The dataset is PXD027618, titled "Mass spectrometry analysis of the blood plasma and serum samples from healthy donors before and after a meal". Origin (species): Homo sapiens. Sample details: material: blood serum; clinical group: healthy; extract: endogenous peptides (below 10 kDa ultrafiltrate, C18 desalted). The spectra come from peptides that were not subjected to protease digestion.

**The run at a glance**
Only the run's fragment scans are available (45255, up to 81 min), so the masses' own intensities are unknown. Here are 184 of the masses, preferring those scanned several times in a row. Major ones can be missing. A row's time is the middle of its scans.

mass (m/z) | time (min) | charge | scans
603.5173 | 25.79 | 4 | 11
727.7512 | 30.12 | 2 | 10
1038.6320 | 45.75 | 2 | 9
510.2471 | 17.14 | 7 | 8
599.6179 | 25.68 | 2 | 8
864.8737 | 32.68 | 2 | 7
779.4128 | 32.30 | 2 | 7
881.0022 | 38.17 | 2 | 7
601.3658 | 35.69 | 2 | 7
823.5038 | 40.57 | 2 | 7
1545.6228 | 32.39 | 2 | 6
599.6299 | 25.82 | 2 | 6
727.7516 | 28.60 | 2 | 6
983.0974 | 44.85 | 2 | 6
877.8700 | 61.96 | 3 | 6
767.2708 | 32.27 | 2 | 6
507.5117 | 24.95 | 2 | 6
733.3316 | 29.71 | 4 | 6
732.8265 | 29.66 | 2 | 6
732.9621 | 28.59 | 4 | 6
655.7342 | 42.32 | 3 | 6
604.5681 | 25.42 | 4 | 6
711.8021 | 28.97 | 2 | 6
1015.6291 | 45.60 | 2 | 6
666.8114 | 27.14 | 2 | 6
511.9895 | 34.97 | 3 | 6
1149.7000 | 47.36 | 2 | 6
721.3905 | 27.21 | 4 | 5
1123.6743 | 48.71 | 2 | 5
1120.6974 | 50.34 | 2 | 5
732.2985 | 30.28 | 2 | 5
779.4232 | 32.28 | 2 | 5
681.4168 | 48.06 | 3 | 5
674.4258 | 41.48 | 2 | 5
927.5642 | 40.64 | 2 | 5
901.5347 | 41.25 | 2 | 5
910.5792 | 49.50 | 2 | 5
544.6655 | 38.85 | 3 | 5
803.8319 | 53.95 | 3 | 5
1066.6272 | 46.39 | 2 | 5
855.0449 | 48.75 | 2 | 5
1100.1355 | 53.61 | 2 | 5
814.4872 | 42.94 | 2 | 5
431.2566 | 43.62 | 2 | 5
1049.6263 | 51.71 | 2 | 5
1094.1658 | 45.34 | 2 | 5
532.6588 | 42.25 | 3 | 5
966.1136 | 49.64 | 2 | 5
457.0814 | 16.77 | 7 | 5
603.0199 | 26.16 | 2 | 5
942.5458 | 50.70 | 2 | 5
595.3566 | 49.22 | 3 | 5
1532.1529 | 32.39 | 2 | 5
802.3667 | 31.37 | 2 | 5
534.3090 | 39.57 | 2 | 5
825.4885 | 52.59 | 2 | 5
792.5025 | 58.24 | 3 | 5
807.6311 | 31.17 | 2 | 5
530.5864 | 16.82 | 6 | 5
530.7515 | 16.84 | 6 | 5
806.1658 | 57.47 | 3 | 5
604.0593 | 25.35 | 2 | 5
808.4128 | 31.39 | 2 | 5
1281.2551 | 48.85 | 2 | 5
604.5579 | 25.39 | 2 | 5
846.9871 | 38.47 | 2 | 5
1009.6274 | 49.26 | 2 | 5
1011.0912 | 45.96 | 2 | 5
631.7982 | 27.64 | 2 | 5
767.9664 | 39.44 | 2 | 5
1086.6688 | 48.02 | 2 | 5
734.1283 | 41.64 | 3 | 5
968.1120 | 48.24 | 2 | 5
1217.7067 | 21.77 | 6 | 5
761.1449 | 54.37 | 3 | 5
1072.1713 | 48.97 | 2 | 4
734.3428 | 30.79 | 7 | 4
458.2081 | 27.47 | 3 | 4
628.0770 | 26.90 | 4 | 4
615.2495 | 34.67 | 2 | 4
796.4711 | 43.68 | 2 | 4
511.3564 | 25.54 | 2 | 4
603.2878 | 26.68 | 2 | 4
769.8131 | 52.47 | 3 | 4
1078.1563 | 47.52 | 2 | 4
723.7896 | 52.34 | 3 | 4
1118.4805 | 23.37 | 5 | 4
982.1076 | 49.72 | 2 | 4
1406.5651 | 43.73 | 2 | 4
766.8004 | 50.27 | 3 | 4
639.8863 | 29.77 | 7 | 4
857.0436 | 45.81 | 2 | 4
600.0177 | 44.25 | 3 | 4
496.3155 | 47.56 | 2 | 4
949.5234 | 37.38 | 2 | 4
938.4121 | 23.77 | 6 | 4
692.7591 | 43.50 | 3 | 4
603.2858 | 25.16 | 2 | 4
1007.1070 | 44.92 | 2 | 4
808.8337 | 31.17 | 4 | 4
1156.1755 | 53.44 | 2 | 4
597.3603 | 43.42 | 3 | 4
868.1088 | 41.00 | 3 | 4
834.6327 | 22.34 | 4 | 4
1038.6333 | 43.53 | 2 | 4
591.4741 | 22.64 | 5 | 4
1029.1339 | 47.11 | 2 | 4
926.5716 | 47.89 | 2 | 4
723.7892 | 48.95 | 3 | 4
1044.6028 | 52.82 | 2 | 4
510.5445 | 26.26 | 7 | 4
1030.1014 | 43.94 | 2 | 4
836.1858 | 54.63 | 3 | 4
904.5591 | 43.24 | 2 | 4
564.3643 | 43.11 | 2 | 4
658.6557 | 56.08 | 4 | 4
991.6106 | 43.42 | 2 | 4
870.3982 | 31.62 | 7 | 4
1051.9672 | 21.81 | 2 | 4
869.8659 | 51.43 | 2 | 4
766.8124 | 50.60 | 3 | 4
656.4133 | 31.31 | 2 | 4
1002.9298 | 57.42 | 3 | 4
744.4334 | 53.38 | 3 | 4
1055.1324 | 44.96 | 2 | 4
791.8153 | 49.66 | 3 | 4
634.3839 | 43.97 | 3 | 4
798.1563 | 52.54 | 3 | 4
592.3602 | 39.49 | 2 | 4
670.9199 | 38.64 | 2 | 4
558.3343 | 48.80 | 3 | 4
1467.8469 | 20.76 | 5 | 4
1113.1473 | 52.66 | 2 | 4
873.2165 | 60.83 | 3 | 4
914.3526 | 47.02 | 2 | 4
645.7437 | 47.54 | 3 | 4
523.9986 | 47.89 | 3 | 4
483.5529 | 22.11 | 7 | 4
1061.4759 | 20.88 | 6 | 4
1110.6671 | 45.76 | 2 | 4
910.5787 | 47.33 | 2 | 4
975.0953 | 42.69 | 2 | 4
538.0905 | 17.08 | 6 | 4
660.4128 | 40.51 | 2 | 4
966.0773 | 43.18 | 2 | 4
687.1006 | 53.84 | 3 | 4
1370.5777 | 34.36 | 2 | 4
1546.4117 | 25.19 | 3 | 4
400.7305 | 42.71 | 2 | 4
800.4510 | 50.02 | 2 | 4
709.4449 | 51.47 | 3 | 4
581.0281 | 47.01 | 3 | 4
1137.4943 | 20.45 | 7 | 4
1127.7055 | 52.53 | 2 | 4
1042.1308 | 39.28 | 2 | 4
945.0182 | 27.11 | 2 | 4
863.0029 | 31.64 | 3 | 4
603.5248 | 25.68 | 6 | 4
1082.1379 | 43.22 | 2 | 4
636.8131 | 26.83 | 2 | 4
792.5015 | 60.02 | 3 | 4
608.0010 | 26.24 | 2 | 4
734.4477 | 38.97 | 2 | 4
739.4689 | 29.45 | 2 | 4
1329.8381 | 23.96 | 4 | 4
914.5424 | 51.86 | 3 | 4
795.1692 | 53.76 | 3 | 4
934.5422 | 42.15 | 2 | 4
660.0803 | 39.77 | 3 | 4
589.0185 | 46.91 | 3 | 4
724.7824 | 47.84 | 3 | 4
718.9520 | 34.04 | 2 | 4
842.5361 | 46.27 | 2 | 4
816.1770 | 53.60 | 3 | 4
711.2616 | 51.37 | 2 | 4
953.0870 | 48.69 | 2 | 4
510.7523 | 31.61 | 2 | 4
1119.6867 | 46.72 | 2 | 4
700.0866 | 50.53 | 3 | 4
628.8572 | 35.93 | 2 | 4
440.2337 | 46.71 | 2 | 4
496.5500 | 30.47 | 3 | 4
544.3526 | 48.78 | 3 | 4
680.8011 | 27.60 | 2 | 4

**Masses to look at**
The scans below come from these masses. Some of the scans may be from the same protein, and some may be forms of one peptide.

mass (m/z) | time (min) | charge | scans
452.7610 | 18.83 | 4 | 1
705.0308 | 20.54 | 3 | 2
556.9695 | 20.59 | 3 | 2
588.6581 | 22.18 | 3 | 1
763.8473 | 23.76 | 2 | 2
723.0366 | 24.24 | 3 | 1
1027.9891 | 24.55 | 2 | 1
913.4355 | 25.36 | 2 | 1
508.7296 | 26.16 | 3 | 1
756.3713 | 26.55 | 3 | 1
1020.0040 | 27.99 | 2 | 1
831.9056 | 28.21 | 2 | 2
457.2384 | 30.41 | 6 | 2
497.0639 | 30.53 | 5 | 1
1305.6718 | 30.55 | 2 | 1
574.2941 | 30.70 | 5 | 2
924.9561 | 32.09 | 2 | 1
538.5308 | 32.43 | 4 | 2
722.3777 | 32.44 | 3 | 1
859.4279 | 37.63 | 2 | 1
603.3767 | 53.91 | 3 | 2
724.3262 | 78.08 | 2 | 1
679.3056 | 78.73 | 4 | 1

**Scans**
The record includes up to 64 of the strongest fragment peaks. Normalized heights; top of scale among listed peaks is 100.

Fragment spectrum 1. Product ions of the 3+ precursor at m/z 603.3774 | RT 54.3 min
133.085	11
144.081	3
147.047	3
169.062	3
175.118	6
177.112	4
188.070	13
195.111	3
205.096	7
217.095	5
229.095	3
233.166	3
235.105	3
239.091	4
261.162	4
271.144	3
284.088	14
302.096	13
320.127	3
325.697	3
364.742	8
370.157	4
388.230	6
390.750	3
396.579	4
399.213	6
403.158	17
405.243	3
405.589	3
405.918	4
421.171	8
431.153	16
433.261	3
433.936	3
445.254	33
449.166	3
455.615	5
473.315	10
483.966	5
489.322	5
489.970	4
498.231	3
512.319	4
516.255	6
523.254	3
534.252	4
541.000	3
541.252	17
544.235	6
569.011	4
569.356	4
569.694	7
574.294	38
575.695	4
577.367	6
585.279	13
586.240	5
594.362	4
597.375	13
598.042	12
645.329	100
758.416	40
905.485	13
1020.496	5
What each peak is: none made
First choice: unassigned
Several fragments fit a peptide of similar m/z: EGDFLAEGGGVR/2 at m/z 603.79, with y1 (175.118), b3 (302.096), y4 (388.230), y5 (445.254), b4 (449.166), y6 (574.294), y7 (645.329), y8 (758.416), y9 (905.485)

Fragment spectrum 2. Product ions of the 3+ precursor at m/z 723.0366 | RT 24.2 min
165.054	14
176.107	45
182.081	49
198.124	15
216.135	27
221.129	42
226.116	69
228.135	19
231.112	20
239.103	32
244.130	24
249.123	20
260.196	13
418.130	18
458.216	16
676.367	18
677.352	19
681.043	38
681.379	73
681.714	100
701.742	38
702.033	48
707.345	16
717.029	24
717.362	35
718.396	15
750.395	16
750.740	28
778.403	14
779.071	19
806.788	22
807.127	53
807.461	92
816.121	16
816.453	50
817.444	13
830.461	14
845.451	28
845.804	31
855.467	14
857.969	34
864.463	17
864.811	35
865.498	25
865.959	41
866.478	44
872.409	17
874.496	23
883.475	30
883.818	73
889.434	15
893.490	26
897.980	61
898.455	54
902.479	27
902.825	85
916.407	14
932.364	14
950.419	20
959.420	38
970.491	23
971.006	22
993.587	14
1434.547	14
What each peak is: y2 (260.196), y7 (865.498), y8 (993.587), y12^2+ (718.396), y15^2+ (897.980), b8 (932.364), y15-CH4SO^2+ (865.959), y15-NH3^2+ (889.434), p-H2O^3+ (717.029), p-NH3^3+ (717.362)
First choice: (+42.01)-SDKPDM(+15.99)AEIEKFDKSKLK
Confidence in the match: highly likely
Alternatives: nothing close
Protein: Thymosin beta-4 (TMSB4X, P62328)

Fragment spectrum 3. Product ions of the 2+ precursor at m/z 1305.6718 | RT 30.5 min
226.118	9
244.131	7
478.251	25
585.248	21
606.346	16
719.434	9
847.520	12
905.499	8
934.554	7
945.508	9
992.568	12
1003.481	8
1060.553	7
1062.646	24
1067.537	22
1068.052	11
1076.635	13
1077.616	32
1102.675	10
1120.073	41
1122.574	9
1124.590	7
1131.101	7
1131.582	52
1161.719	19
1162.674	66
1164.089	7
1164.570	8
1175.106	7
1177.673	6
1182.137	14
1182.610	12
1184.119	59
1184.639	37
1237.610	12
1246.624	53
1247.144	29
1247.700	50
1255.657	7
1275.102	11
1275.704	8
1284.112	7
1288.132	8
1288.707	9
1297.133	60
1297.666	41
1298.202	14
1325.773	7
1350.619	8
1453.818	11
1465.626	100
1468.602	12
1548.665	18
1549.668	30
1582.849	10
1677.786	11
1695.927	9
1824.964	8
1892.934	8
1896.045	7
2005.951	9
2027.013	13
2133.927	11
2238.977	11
What each peak is: y4 (478.251), y5 (606.346), y6 (719.434), y7 (847.520), y8 (934.554), y9 (1062.646), y10 (1177.673), b5 (585.248), b13 (1548.665), b19^2+ (1131.101), y20-NH3^2+ (1175.106), b19-NH3^2+ (1122.574), b21-NH3^2+ (1237.610), p-NH3^2+ (1297.133), b13 M+1 (1549.668)
First choice: (+42.01)-SDKPDMAEIEKFDKSKLKKTET
Confidence in the match: highly likely
Alternatives: nothing close
Protein: Thymosin beta-4 (TMSB4X, P62328)

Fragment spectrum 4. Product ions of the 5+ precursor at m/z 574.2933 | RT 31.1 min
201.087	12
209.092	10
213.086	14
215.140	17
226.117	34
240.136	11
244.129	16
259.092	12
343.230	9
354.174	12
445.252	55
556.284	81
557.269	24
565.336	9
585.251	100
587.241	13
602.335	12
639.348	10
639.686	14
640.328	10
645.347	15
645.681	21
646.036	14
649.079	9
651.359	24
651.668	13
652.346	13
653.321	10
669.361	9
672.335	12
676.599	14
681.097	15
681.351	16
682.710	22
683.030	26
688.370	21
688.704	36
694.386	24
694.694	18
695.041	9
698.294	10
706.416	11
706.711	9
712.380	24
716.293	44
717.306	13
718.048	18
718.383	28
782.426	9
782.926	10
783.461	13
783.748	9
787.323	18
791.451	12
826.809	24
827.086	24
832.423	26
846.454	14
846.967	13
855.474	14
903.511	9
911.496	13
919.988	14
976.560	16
What each peak is: y8 (976.560), y13^2+ (791.451), y14^2+ (855.474), y15^2+ (919.988), y16^3+ (651.359), y17^3+ (694.386), y18^3+ (718.048), y21^3+ (832.423), b5 (585.251), b6 (716.293), b7 (787.323), y2-NH3 (259.092), y13-H2O^2+ (782.426), y13-NH3^2+ (782.926), y14-H2O^2+ (846.454), y14-NH3^2+ (846.967), y15-NH3^2+ (911.496), b6-H2O (698.294), b6 M+1 (717.306), y18^3+ M+1 (718.383)
First choice: (+42.01)-SDKPDMAEIEKFDKSKLKKTETQE
Confidence in the match: highly likely
Alternatives: nothing close
Protein: Thymosin beta-4 (TMSB4X, P62328)

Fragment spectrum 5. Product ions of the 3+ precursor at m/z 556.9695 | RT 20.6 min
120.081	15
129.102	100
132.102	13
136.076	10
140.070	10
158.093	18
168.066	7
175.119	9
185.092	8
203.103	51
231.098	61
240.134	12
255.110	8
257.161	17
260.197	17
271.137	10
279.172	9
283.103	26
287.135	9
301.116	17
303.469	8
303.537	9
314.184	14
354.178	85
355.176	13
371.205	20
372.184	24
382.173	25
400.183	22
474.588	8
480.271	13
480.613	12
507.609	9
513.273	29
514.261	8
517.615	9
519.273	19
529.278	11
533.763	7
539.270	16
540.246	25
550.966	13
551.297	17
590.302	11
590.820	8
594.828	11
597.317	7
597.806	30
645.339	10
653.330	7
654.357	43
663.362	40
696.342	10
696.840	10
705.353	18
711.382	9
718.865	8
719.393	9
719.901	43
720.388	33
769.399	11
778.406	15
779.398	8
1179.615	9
What each peak is: y1 (132.102), y2 (260.197), y6 (719.393), y10^2+ (594.828), y11^2+ (663.362), y12^2+ (719.901), y12^3+ (480.271), b2 (231.098), b10^2+ (597.317), b12^2+ (705.353), b13^2+ (769.399), y11-H2O^2+ (654.357), b12-H2O^2+ (696.342), b12-NH3^2+ (696.840), a2 (203.103), p-H2O^3+ (550.966), p-NH3^3+ (551.297), y12^3+ M+1 (480.613)
First choice: TELHERLAKDSEKL
Confidence in the match: almost certain
Alternatives: nothing close
Protein: Apolipoprotein A-IV (APOA4, P06727)

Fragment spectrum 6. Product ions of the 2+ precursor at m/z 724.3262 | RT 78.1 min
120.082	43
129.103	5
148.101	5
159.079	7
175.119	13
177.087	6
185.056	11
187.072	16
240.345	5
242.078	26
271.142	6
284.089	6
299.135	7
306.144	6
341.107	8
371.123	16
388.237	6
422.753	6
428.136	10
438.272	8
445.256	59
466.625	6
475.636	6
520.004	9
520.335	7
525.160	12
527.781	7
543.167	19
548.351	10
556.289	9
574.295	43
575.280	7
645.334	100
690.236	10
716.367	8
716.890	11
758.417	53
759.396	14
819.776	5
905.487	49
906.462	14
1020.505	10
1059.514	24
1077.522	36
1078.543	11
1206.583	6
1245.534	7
What each peak is: y3 (428.136), y4 (543.167), y5 (690.236), b7 (758.417), b8 (905.487), b9 (1020.505), y4-H2O (525.160), immonium F (120.082)
First choice: KLVSSENFDDYM
Confidence in the match: about even
Alternatives: nothing close
Protein: Myelin P2 protein (PMP2, P02689) (or a close relative), if the peptide is right

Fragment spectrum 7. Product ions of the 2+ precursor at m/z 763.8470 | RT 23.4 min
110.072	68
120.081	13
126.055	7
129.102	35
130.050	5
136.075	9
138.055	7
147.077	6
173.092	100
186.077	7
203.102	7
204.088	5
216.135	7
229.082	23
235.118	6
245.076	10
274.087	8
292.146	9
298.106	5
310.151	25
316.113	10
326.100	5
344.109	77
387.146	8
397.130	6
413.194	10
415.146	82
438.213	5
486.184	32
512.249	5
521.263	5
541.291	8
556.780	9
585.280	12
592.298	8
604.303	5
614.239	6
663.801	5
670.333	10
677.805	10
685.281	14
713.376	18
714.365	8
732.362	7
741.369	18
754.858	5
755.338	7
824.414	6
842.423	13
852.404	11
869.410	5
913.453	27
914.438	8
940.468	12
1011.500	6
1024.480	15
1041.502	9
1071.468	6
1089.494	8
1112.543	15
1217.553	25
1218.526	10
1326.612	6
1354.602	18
What each peak is: y2 (173.092), y3 (310.151), y4 (438.213), y5 (585.280), y6 (713.376), y7 (842.423), y8 (913.453), y9 (1041.502), y9^2+ (521.263), y10 (1112.543), y10^2+ (556.780), y11^2+ (592.298), b2 (229.082), b3 (344.109), b4 (415.146), b5 (486.184), b6 (614.239), b7 (685.281), b10 (1089.494), b11 (1217.553), b12 (1354.602), b12^2+ (677.805), y3-H2O (292.146), y7-H2O (824.414), y7-NH3^2+ (413.194), y9-NH3 (1024.480), y9-H2O^2+ (512.249), b3-H2O (326.100), b4-H2O (397.130), b10-H2O (1071.468), a3 (316.113), a4 (387.146), a12 (1326.612), p-NH3^2+ (755.338), int. HP (235.118), int. ED (245.076), int. KFQH (541.291), immonium H (110.072), immonium F (120.081)
First choice: (+42.01)-GEDAAQAEKFQHPG
Confidence in the match: almost certain
Alternatives: nothing close
Protein: Caveolae-associated protein 2 (CAVIN2, O95810)

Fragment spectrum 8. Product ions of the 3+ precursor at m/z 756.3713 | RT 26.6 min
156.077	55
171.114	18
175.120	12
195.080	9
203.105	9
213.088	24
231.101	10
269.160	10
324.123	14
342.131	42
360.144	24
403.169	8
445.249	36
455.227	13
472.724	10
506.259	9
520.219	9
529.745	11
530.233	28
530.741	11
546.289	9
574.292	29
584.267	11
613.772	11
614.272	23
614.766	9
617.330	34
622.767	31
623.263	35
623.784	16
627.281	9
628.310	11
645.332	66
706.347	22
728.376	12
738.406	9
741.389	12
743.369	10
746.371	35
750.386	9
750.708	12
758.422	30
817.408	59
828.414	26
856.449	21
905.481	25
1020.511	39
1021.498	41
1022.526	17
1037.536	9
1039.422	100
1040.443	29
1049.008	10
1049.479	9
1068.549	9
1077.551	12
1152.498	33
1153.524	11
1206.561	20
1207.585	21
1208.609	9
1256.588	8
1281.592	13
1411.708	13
What each peak is: y1 (156.077), y2 (269.160), y5 (628.310), y6 (741.389), y7 (828.414), y12 (1411.708), y12^2+ (706.347), y18^2+ (1049.008), b2 (171.114), b7 (743.369), b8 (856.449), b10 (1068.549), p-H2O^3+ (750.386), p-NH3^3+ (750.708)
First choice: AVEGKEELPDENKSLEETLH
Confidence in the match: highly likely
Alternatives: nothing close
Protein: Caveolae-associated protein 2 (CAVIN2, O95810)

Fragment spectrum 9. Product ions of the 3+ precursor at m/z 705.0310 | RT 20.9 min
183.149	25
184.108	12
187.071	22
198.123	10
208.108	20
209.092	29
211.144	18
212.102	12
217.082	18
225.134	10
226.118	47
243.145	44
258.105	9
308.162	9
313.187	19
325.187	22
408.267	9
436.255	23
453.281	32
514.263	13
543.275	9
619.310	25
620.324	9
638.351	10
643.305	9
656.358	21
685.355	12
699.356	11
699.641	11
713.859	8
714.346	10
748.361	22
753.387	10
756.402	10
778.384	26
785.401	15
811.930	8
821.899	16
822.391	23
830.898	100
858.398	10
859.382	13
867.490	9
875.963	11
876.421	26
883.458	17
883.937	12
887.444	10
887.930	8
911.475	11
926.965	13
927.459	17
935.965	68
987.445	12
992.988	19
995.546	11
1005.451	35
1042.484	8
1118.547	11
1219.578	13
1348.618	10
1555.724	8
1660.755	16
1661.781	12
What each peak is: y6 (619.310), y7 (748.361), y8 (876.421), y9 (1005.451), y10 (1118.547), y11 (1219.578), y12 (1348.618), y15 (1660.755), y15^2+ (830.898), y16^2+ (887.444), y17^2+ (935.965), y18^2+ (992.988), b2 (243.145), b4 (453.281), b9 (995.546), b14^2+ (811.930), b15^2+ (875.963), b16^2+ (911.475), y2-H2O (217.082), y8-H2O (858.398), y8-NH3 (859.382), y9-H2O (987.445), y15-H2O^2+ (821.899), y15-NH3^2+ (822.391), y17-H2O^2+ (926.965), y17-NH3^2+ (927.459), b2-H2O (225.134), b2-NH3 (226.118), b4-NH3 (436.255), b6-NH3 (620.324), p-NH3^3+ (699.356), int. PL-CO (183.149), int. NP-CO (184.108), int. GE (187.071), int. PL (211.144), int. NP (212.102), int. EQ (258.105), int. PSK (313.187), int. NPL (325.187), int. QEKQ (514.263), int. PSKET (543.275), int. PSKETI (656.358), y15 M+1 (1661.781)
First choice: KNPLPSKETIEQEKQAGES
Confidence in the match: almost certain
Alternatives: nothing close
Protein: Thymosin beta-4 (TMSB4X, P62328)

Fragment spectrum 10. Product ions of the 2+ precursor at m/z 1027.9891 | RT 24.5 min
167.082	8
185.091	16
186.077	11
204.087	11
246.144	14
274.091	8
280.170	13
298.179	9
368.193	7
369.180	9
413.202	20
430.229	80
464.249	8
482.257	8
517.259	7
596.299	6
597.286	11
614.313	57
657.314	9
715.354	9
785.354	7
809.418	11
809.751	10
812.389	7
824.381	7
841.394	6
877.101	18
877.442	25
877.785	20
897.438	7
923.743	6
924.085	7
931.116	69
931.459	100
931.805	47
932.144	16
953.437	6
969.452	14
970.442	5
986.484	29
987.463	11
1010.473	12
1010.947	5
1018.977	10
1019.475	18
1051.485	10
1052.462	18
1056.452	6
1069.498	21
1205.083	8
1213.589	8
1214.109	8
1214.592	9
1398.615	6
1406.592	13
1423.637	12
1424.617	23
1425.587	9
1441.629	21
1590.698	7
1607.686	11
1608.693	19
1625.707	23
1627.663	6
What each peak is: y2 (246.144), y4 (430.229), y5 (517.259), y6 (614.313), y7 (715.354), y10 (986.484), y12 (1214.592), y14 (1398.615), b6 (657.314), b8 (841.394), b10 (1069.498), b14 (1441.629), b16 (1625.707), y4-NH3 (413.202), y6-H2O (596.299), y6-NH3 (597.286), y8-NH3 (785.354), y10-NH3 (969.452), b3-H2O (368.193), b3-NH3 (369.180), b8-NH3 (824.381), b10-H2O (1051.485), b10-NH3 (1052.462), b14-H2O (1423.637), b14-NH3 (1424.617), b16-H2O (1607.686), b16-NH3 (1608.693), b19-NH3^2+ (953.437), p-H2O^2+ (1018.977), p-NH3^2+ (1019.475), int. PS-H2O (167.082), int. PS (185.091), int. PSL (298.179), int. PSPSL (482.257), y10-NH3 M+1 (970.442)
First choice: QEKPSSPSPMPSSTPSPSLN
Confidence in the match: highly likely
Alternatives: nothing close
Protein: Caveolae-associated protein 2 (CAVIN2, O95810)

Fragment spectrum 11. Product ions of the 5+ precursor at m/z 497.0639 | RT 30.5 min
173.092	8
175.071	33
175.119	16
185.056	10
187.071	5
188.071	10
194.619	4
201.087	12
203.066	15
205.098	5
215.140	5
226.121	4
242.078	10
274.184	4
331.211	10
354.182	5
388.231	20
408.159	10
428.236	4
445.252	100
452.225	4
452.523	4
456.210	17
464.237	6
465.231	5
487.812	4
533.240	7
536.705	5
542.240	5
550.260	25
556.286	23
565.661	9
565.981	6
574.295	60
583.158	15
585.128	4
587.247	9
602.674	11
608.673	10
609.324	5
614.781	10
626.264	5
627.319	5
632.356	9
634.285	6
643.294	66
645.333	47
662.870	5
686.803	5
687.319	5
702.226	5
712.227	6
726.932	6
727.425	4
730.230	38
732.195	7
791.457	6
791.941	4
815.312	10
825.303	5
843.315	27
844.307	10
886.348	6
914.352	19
What each peak is: y11^2+ (662.870), y12^2+ (726.932), y13^2+ (791.457), y14^3+ (565.661), y15^3+ (608.673), y16^3+ (632.356), b4 (456.210), b5 (587.247), b2-H2O (226.121), y12^2+ M+1 (727.425)
First choice: DKPDMAEIEKFDKSKLKKTET
Confidence in the match: highly likely
Alternatives: nothing close
Protein: Thymosin beta-4 (TMSB4X, P62328)

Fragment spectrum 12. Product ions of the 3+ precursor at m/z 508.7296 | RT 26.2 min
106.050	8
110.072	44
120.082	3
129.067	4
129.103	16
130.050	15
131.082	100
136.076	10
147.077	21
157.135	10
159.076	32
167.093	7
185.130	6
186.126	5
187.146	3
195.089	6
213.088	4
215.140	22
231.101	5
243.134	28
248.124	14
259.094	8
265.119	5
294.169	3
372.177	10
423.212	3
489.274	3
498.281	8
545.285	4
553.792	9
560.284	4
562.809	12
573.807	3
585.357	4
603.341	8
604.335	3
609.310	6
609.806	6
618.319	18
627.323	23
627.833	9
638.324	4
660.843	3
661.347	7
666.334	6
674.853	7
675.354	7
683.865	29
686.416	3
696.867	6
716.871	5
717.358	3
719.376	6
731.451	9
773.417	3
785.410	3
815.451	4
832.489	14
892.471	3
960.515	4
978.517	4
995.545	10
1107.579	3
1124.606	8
What each peak is: none made
First choice: no confident match

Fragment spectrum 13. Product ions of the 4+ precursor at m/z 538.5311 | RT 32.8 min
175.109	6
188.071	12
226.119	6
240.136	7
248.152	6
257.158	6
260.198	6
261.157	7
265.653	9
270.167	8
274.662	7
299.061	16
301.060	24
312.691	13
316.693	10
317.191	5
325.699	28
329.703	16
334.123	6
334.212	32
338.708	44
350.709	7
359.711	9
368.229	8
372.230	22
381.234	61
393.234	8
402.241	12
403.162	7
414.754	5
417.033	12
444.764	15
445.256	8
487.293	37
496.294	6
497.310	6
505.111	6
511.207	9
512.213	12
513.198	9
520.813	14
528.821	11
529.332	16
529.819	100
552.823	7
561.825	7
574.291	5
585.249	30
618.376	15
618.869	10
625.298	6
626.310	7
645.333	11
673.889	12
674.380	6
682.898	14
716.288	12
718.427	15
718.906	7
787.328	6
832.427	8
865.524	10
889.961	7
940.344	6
Against scan 3, this peptide measures about 459.23 Da lighter. The peaks in common include scan 3's b5. Shifted by that mass: that scan's y6 to 260.198 (y2 here), y10 to 718.427 (y6 here).
What each peak is: y2 (260.198), y6 (718.427), y7 (865.524), y8^2+ (497.310), y9^2+ (561.825), y10^2+ (618.376), y11^2+ (682.898), y15^2+ (889.961), b5 (585.249), b6 (716.288), b7 (787.328), y6-H2O^2+ (350.709), y9-H2O^2+ (552.823), y11-H2O^2+ (673.889), y11-NH3^2+ (674.380), y14-H2O^2+ (832.427), y10^2+ M+1 (618.869)
First choice: (+42.01)-SDKPDMAEIEKFDKSKLK
Confidence in the match: almost certain
Alternatives: nothing close
Protein: Thymosin beta-4 (TMSB4X, P62328)

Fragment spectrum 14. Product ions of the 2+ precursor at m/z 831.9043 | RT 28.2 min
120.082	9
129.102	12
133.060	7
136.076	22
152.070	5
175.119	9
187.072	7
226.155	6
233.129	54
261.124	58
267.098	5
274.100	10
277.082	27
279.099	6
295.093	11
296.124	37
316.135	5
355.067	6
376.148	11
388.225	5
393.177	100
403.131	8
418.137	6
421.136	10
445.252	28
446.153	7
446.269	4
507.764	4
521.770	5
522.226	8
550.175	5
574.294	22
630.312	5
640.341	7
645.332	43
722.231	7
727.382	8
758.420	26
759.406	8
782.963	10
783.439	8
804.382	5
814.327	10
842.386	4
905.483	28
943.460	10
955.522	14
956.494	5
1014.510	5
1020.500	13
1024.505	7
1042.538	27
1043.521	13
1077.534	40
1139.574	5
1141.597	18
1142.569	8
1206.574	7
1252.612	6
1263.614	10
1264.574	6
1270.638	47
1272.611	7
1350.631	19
What each peak is: y1 (133.060), y2 (296.124), y3 (393.177), y4 (522.226), b3 (316.135), b6 (640.341), b7 (727.382), b8 (842.386), b9 (943.460), b10 (1042.538), b10^2+ (521.770), b11 (1141.597), b12 (1270.638), y2-NH3 (279.099), y3-NH3 (376.148), y7-NH3 (804.382), b10-H2O (1024.505), b12-H2O (1252.612), b13-NH3 (1350.631), immonium Y (136.076)
First choice: MPSPKVSDTVVEPYN
Confidence in the match: almost certain
Alternatives: nothing close
Protein: Tubulin beta-1 chain (TUBB1, Q9H4B7) (or a close relative)

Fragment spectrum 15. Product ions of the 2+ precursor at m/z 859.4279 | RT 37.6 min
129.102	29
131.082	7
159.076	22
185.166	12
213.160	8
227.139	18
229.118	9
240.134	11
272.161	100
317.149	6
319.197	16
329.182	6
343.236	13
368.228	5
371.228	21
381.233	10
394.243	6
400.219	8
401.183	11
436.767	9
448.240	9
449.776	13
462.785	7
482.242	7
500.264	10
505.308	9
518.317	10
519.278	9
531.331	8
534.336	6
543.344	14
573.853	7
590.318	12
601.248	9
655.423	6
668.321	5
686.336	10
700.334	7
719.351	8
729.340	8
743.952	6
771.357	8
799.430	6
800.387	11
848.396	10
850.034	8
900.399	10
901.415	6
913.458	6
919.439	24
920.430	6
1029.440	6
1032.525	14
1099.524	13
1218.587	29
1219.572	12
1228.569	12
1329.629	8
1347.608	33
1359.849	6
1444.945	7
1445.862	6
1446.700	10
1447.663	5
What each peak is: y3 (319.197), y4 (448.240), y5 (519.278), y6 (590.318), y7 (719.351), y8 (848.396), y9 (919.439), y10 (1032.525), y12 (1218.587), y13 (1347.608), y14 (1446.700), b2 (159.076), b3 (272.161), b4 (371.228), b5 (500.264), b7 (686.336), b8 (799.430), y9-H2O (901.415), y13-H2O (1329.629), b7-H2O (668.321), a2 (131.082), a4 (343.236), int. LV-CO (185.166), int. LV (213.160), int. VE (229.118), int. AEK (329.182), int. AAEK (400.219), y9 M+1 (920.430), y12 M+1 (1219.572)
First choice: SALVEGEIAEEAAEKAT
Confidence in the match: almost certain
Alternatives: nothing close
Protein: Caveolae-associated protein 2 (CAVIN2, O95810)

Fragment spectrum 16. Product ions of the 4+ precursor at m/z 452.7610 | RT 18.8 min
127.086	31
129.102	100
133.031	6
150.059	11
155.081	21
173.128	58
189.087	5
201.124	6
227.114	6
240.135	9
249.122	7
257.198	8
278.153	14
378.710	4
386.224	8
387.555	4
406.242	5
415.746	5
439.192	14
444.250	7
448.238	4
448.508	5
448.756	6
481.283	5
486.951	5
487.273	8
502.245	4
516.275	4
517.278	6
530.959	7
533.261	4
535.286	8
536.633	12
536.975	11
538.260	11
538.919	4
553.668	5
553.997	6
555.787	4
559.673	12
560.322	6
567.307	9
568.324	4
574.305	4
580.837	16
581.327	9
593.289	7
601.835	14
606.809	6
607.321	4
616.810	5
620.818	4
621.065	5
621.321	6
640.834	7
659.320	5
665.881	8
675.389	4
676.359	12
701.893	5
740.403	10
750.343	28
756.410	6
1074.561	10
What each peak is: y1 (150.059), y2 (278.153), y3 (406.242), y4 (535.286), y9^2+ (567.307), y10^2+ (640.834), y11^2+ (676.359), y12^2+ (740.403), y13^3+ (536.633), b2 (201.124), b10^2+ (580.837), b10^3+ (387.555), b12^2+ (701.893), b14^3+ (553.668), y4-H2O (517.278), a2 (173.128), p-NH3^4+ (448.508), p-NH3^4+ M+1 (448.756), y13^3+ M+1 (536.975), b14^3+ M+1 (553.997)
First choice: SLKKAFSRQNIEKKM
Confidence in the match: almost certain
Alternatives: nothing close
Protein: Caveolae-associated protein 2 (CAVIN2, O95810)

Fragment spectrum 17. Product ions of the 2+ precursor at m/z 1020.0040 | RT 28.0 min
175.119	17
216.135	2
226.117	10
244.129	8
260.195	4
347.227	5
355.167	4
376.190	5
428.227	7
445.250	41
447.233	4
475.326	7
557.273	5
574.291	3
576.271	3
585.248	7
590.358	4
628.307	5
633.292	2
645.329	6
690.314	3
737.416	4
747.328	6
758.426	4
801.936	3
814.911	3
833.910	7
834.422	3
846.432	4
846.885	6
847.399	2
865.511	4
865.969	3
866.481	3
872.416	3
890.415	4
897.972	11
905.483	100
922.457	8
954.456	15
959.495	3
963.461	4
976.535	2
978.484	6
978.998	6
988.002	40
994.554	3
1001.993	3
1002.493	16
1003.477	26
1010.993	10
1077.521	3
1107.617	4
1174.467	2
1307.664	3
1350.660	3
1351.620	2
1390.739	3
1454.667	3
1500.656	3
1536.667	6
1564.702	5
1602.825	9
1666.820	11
What each peak is: y2 (260.195), y3 (347.227), y4 (475.326), y5 (590.358), y6 (737.416), y7 (865.511), y8 (994.554), y9 (1107.617), y14 (1666.820), y14^2+ (833.910), y15^2+ (897.972), b5 (585.248), b10 (1174.467), b13 (1564.702), b14^2+ (846.885), b15^2+ (890.415), b16^2+ (954.456), y8-H2O (976.535), y12-CH4SO (1390.739), y14-CH4SO (1602.825), y15-CH4SO^2+ (865.969), b3-H2O (355.167), a13 (1536.667), p-CH4SO^2+ (988.002), p-H2O^2+ (1010.993), y14^2+ M+1 (834.422), b14^2+ M+1 (847.399), y15-CH4SO^2+ M+1 (866.481)
First choice: (+42.01)-SDKPDM(+15.99)AEIEKFDKSKL
Confidence in the match: almost certain
Alternatives: nothing close
Protein: Thymosin beta-4 (TMSB4X, P62328)

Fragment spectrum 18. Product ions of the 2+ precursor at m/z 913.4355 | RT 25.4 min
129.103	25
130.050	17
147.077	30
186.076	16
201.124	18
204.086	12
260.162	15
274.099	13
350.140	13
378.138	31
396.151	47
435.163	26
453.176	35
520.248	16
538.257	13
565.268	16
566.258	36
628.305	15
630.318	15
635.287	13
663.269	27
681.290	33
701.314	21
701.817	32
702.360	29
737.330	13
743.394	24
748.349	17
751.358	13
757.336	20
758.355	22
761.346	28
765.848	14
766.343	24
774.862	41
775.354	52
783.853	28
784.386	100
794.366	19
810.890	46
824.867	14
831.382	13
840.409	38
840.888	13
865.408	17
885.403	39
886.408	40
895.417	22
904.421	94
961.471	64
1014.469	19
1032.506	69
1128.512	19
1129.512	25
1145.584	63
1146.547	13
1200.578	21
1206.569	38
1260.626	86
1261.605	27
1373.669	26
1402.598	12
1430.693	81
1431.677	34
What each peak is: y1 (147.077), y2 (260.162), y9 (904.421), y10 (961.471), y11 (1032.506), y12 (1145.584), y13 (1260.626), y14 (1373.669), y15 (1430.693), y16^2+ (784.386), b3 (396.151), b4 (453.176), b5 (566.258), b6 (681.290), b7 (794.366), b8 (865.408), b15^2+ (748.349), b16^2+ (783.853), b17^2+ (840.409), y1-NH3 (130.050), y9-H2O (886.408), y11-H2O (1014.469), b3-H2O (378.138), b4-H2O (435.163), b6-H2O (663.269), b16-H2O^2+ (774.862), b16-NH3^2+ (775.354), b17-H2O^2+ (831.382), a5 (538.257), y15 M+1 (1431.677)
First choice: EEHGIDLAGSDRGASALQ
Confidence in the match: almost certain
Alternatives: nothing close
Protein: Tubulin beta-1 chain (TUBB1, Q9H4B7)

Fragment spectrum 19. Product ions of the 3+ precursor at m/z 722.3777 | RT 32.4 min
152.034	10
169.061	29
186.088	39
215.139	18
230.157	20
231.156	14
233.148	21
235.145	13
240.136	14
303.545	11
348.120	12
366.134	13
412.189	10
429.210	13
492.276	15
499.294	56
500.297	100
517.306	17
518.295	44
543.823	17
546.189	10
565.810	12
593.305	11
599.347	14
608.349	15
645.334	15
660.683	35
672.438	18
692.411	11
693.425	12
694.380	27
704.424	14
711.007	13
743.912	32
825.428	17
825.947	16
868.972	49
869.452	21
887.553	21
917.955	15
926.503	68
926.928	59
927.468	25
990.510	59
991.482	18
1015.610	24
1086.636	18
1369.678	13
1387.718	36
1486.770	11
What each peak is: y2 (233.148), y6 (672.438), y8 (887.553), y9 (1015.610), y10 (1086.636), y10^2+ (543.823), y11^2+ (608.349), y13 (1387.718), y13^2+ (694.380), y14 (1486.770), y14^2+ (743.912), y16^2+ (868.972), y17^2+ (926.503), y18^2+ (990.510), y18^3+ (660.683), b2 (186.088), b4 (429.210), b15^2+ (825.428), y2-H2O (215.139), y9-H2O^2+ (499.294), y11-H2O^2+ (599.347), y17-NH3^2+ (917.955), b2-NH3 (169.061), b4-NH3 (412.189), int. DSY-H2O (348.120), int. DSY (366.134), int. QSKR (500.297)
First choice: GQKDSYVGDEAQSKRGILTL
Confidence in the match: almost certain
Alternatives: nothing close
Protein: Actin, cytoplasmic 2 (ACTG1, P63261) (or a close relative)

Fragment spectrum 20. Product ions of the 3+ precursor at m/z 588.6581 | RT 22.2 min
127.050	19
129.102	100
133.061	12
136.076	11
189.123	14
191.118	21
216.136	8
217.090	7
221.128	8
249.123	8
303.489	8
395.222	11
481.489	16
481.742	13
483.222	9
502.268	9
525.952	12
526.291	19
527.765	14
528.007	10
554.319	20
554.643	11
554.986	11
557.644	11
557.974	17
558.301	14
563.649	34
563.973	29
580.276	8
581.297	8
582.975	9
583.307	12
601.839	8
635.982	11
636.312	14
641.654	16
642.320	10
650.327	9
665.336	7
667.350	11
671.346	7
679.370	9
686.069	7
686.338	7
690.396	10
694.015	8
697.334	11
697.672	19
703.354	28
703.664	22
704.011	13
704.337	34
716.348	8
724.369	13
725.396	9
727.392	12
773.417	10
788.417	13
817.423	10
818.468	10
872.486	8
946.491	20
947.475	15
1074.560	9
What each peak is: y2 (189.123), y4^2+ (216.136), y6 (690.396), y7 (818.468), y13^2+ (773.417), b6 (704.337), b7 (817.423), b8 (946.491), b9 (1074.560), b10^2+ (601.839), b11^2+ (667.350), b12^2+ (724.369), b13^2+ (788.417), b6-H2O (686.338), a2 (191.118), p-NH3^3+ (582.975), p-NH3^3+ M+1 (583.307)
First choice: AFSRQNIEKKMNKLG
Confidence in the match: almost certain
Alternatives: nothing close
Protein: Caveolae-associated protein 2 (CAVIN2, O95810)

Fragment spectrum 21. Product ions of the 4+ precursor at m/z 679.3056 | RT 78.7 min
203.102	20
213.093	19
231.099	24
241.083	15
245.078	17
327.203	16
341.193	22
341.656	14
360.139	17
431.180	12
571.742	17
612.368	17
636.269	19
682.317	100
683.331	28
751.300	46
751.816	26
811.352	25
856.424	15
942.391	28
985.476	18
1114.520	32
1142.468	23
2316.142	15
What each peak is: y2 (213.093), y3 (341.193), y6 (682.317), y6^2+ (341.656), y7 (811.352), y8 (942.391), y10 (1142.468), y10^2+ (571.742), y11^2+ (636.269), y13^2+ (751.300), b6 (612.368), b8 (856.424), b9 (985.476), b10 (1114.520), int. TE-CO (203.102), int. TE (231.099), int. ED (245.078), int. TEE (360.139), int. TEEA (431.180), y6 M+1 (683.331)
First choice: AKAVLEEDEEVTEEAEMEPEDKGH
Confidence in the match: almost certain
Alternatives: nothing close
Protein: Tubulin beta-1 chain (TUBB1, Q9H4B7)

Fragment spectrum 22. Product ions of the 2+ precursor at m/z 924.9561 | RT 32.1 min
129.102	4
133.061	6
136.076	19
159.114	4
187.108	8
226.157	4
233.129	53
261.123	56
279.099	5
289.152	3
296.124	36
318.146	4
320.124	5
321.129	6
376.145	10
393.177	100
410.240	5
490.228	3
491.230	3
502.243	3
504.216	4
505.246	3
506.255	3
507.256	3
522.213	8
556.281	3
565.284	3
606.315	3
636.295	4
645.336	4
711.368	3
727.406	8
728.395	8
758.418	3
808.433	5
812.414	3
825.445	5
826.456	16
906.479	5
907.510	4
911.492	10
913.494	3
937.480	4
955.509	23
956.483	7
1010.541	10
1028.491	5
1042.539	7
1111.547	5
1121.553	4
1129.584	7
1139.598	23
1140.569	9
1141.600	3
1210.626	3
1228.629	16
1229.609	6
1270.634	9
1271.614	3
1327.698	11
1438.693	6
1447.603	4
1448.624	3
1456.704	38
Relative to scan 14, this peptide measures about 186.10 Da heavier. Shared peaks include that scan's y1, y2, y3 and y4. Moved by the same mass: that scan's b3 to 502.243 (b5 here), b6 to 826.456 (b8 here), b7 to 913.494 (b9 here), b8 to 1028.491 (b10 here), b9 to 1129.584 (b11 here).
What each peak is: y1 (133.061), y2 (296.124), y3 (393.177), y4 (522.213), b2 (187.108), b3 (318.146), b5 (502.243), b7 (727.406), b8 (826.456), b9 (913.494), b10 (1028.491), b11 (1129.584), b11^2+ (565.284), b12 (1228.629), b13 (1327.698), b14 (1456.704), y2-NH3 (279.099), y3-NH3 (376.145), y4-H2O (504.216), b8-H2O (808.433), b10-NH3^2+ (506.255), b11-H2O (1111.547), b11-H2O^2+ (556.281), b12-H2O (1210.626), b12-NH3^2+ (606.315), b14-H2O (1438.693), a2 (159.114), int. PK (226.157), int. PY-CO (233.129), int. PY (261.123), int. PSPK (410.240), immonium Y (136.076)
First choice: SVMPSPKVSDTVVEPYN
Confidence in the match: almost certain
Alternatives: nothing close
Protein: Tubulin beta-1 chain (TUBB1, Q9H4B7) (or a close relative)

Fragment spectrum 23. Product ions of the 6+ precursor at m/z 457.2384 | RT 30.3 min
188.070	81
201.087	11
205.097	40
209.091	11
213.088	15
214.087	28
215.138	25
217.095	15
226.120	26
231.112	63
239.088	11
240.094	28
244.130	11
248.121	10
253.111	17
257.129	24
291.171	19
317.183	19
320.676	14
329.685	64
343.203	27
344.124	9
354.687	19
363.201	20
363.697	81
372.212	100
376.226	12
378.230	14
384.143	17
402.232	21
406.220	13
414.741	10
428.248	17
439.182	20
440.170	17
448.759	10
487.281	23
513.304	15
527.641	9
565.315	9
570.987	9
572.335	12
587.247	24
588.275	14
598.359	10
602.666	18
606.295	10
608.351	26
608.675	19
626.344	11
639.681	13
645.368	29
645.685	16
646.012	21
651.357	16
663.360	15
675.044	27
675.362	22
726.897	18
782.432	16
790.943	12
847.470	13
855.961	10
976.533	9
Against scan 4, the neutral mass is about 129.04 Da lighter. Shifted by that mass, divided by the ion's charge: scan 4's y14^2+ to 790.943 (y13^2+ here), y16^3+ to 608.351 (y15^3+ here), y17^3+ to 651.357 (y16^3+ here), y18^3+ to 675.044 (y17^3+ here).
What each peak is: y2 (248.121), y5 (606.295), y7 (847.470), y12^2+ (726.897), y13^2+ (790.943), y13^3+ (527.641), y15^3+ (608.351), y16^2+ (976.533), y16^3+ (651.357), y17^3+ (675.044), y5-H2O (588.275), y13-NH3^2+ (782.432), y15^3+ M+1 (608.675)
First choice: (+42.01)-SDKPDMAEIEKFDKSKLKKTETQ
Confidence in the match: highly likely
Alternatives: nothing close
Protein: Thymosin beta-4 (TMSB4X, P62328)

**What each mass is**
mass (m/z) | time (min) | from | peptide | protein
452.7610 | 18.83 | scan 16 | SLKKAFSRQNIEKKM | CAVIN2
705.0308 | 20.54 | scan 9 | KNPLPSKETIEQEKQAGES | TMSB4X
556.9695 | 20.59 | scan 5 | TELHERLAKDSEKL | APOA4
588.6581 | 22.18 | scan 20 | AFSRQNIEKKMNKLG | CAVIN2
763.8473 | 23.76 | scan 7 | (+42.01)-GEDAAQAEKFQHPG | CAVIN2
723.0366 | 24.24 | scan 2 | (+42.01)-SDKPDM(+15.99)AEIEKFDKSKLK | TMSB4X
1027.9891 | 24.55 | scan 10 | QEKPSSPSPMPSSTPSPSLN | CAVIN2
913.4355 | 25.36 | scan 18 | EEHGIDLAGSDRGASALQ | TUBB1
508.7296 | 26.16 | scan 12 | unknown | -
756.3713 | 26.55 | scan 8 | AVEGKEELPDENKSLEETLH | CAVIN2
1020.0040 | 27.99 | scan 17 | (+42.01)-SDKPDM(+15.99)AEIEKFDKSKL | TMSB4X
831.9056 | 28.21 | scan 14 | MPSPKVSDTVVEPYN | TUBB1 (or a close relative)
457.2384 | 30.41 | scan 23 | (+42.01)-SDKPDMAEIEKFDKSKLKKTETQ | TMSB4X
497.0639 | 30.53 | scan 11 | DKPDMAEIEKFDKSKLKKTET | TMSB4X
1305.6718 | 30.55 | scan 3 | (+42.01)-SDKPDMAEIEKFDKSKLKKTET | TMSB4X
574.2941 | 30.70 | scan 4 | (+42.01)-SDKPDMAEIEKFDKSKLKKTETQE | TMSB4X
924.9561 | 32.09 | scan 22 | SVMPSPKVSDTVVEPYN | TUBB1 (or a close relative)
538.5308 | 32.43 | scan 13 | (+42.01)-SDKPDMAEIEKFDKSKLK | TMSB4X
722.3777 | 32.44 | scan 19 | GQKDSYVGDEAQSKRGILTL | ACTG1 (or a close relative)
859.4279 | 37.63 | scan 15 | SALVEGEIAEEAAEKAT | CAVIN2
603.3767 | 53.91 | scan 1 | unknown | -
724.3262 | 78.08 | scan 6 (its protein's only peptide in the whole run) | KLVSSENFDDYM (only a guess) | PMP2 (or a close relative), if the peptide is right (rests on one peptide)
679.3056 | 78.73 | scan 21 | AKAVLEEDEEVTEEAEMEPEDKGH | TUBB1

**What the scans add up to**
- Scans 2, 3, 4, 9, 11, 13, 17 and 23: 7 peptides of Thymosin beta-4 (TMSB4X, P62328). These scans cover residues 2-44 of its 44 residues.
- Scans 7, 8, 10, 15, 16 and 20: 6 peptides of Caveolae-associated protein 2 (CAVIN2, O95810). These scans cover residues 2-15, 20-39, 179-198, 241-259 and 344-360 of its 425 residues.
- Scans 14, 18, 21 and 22: 4 peptides of Tubulin beta-1 chain (TUBB1, Q9H4B7). These scans cover residues 26-43, 168-184 and 428-451 of its 451 residues. 2 of the peptides could also come from a close relative.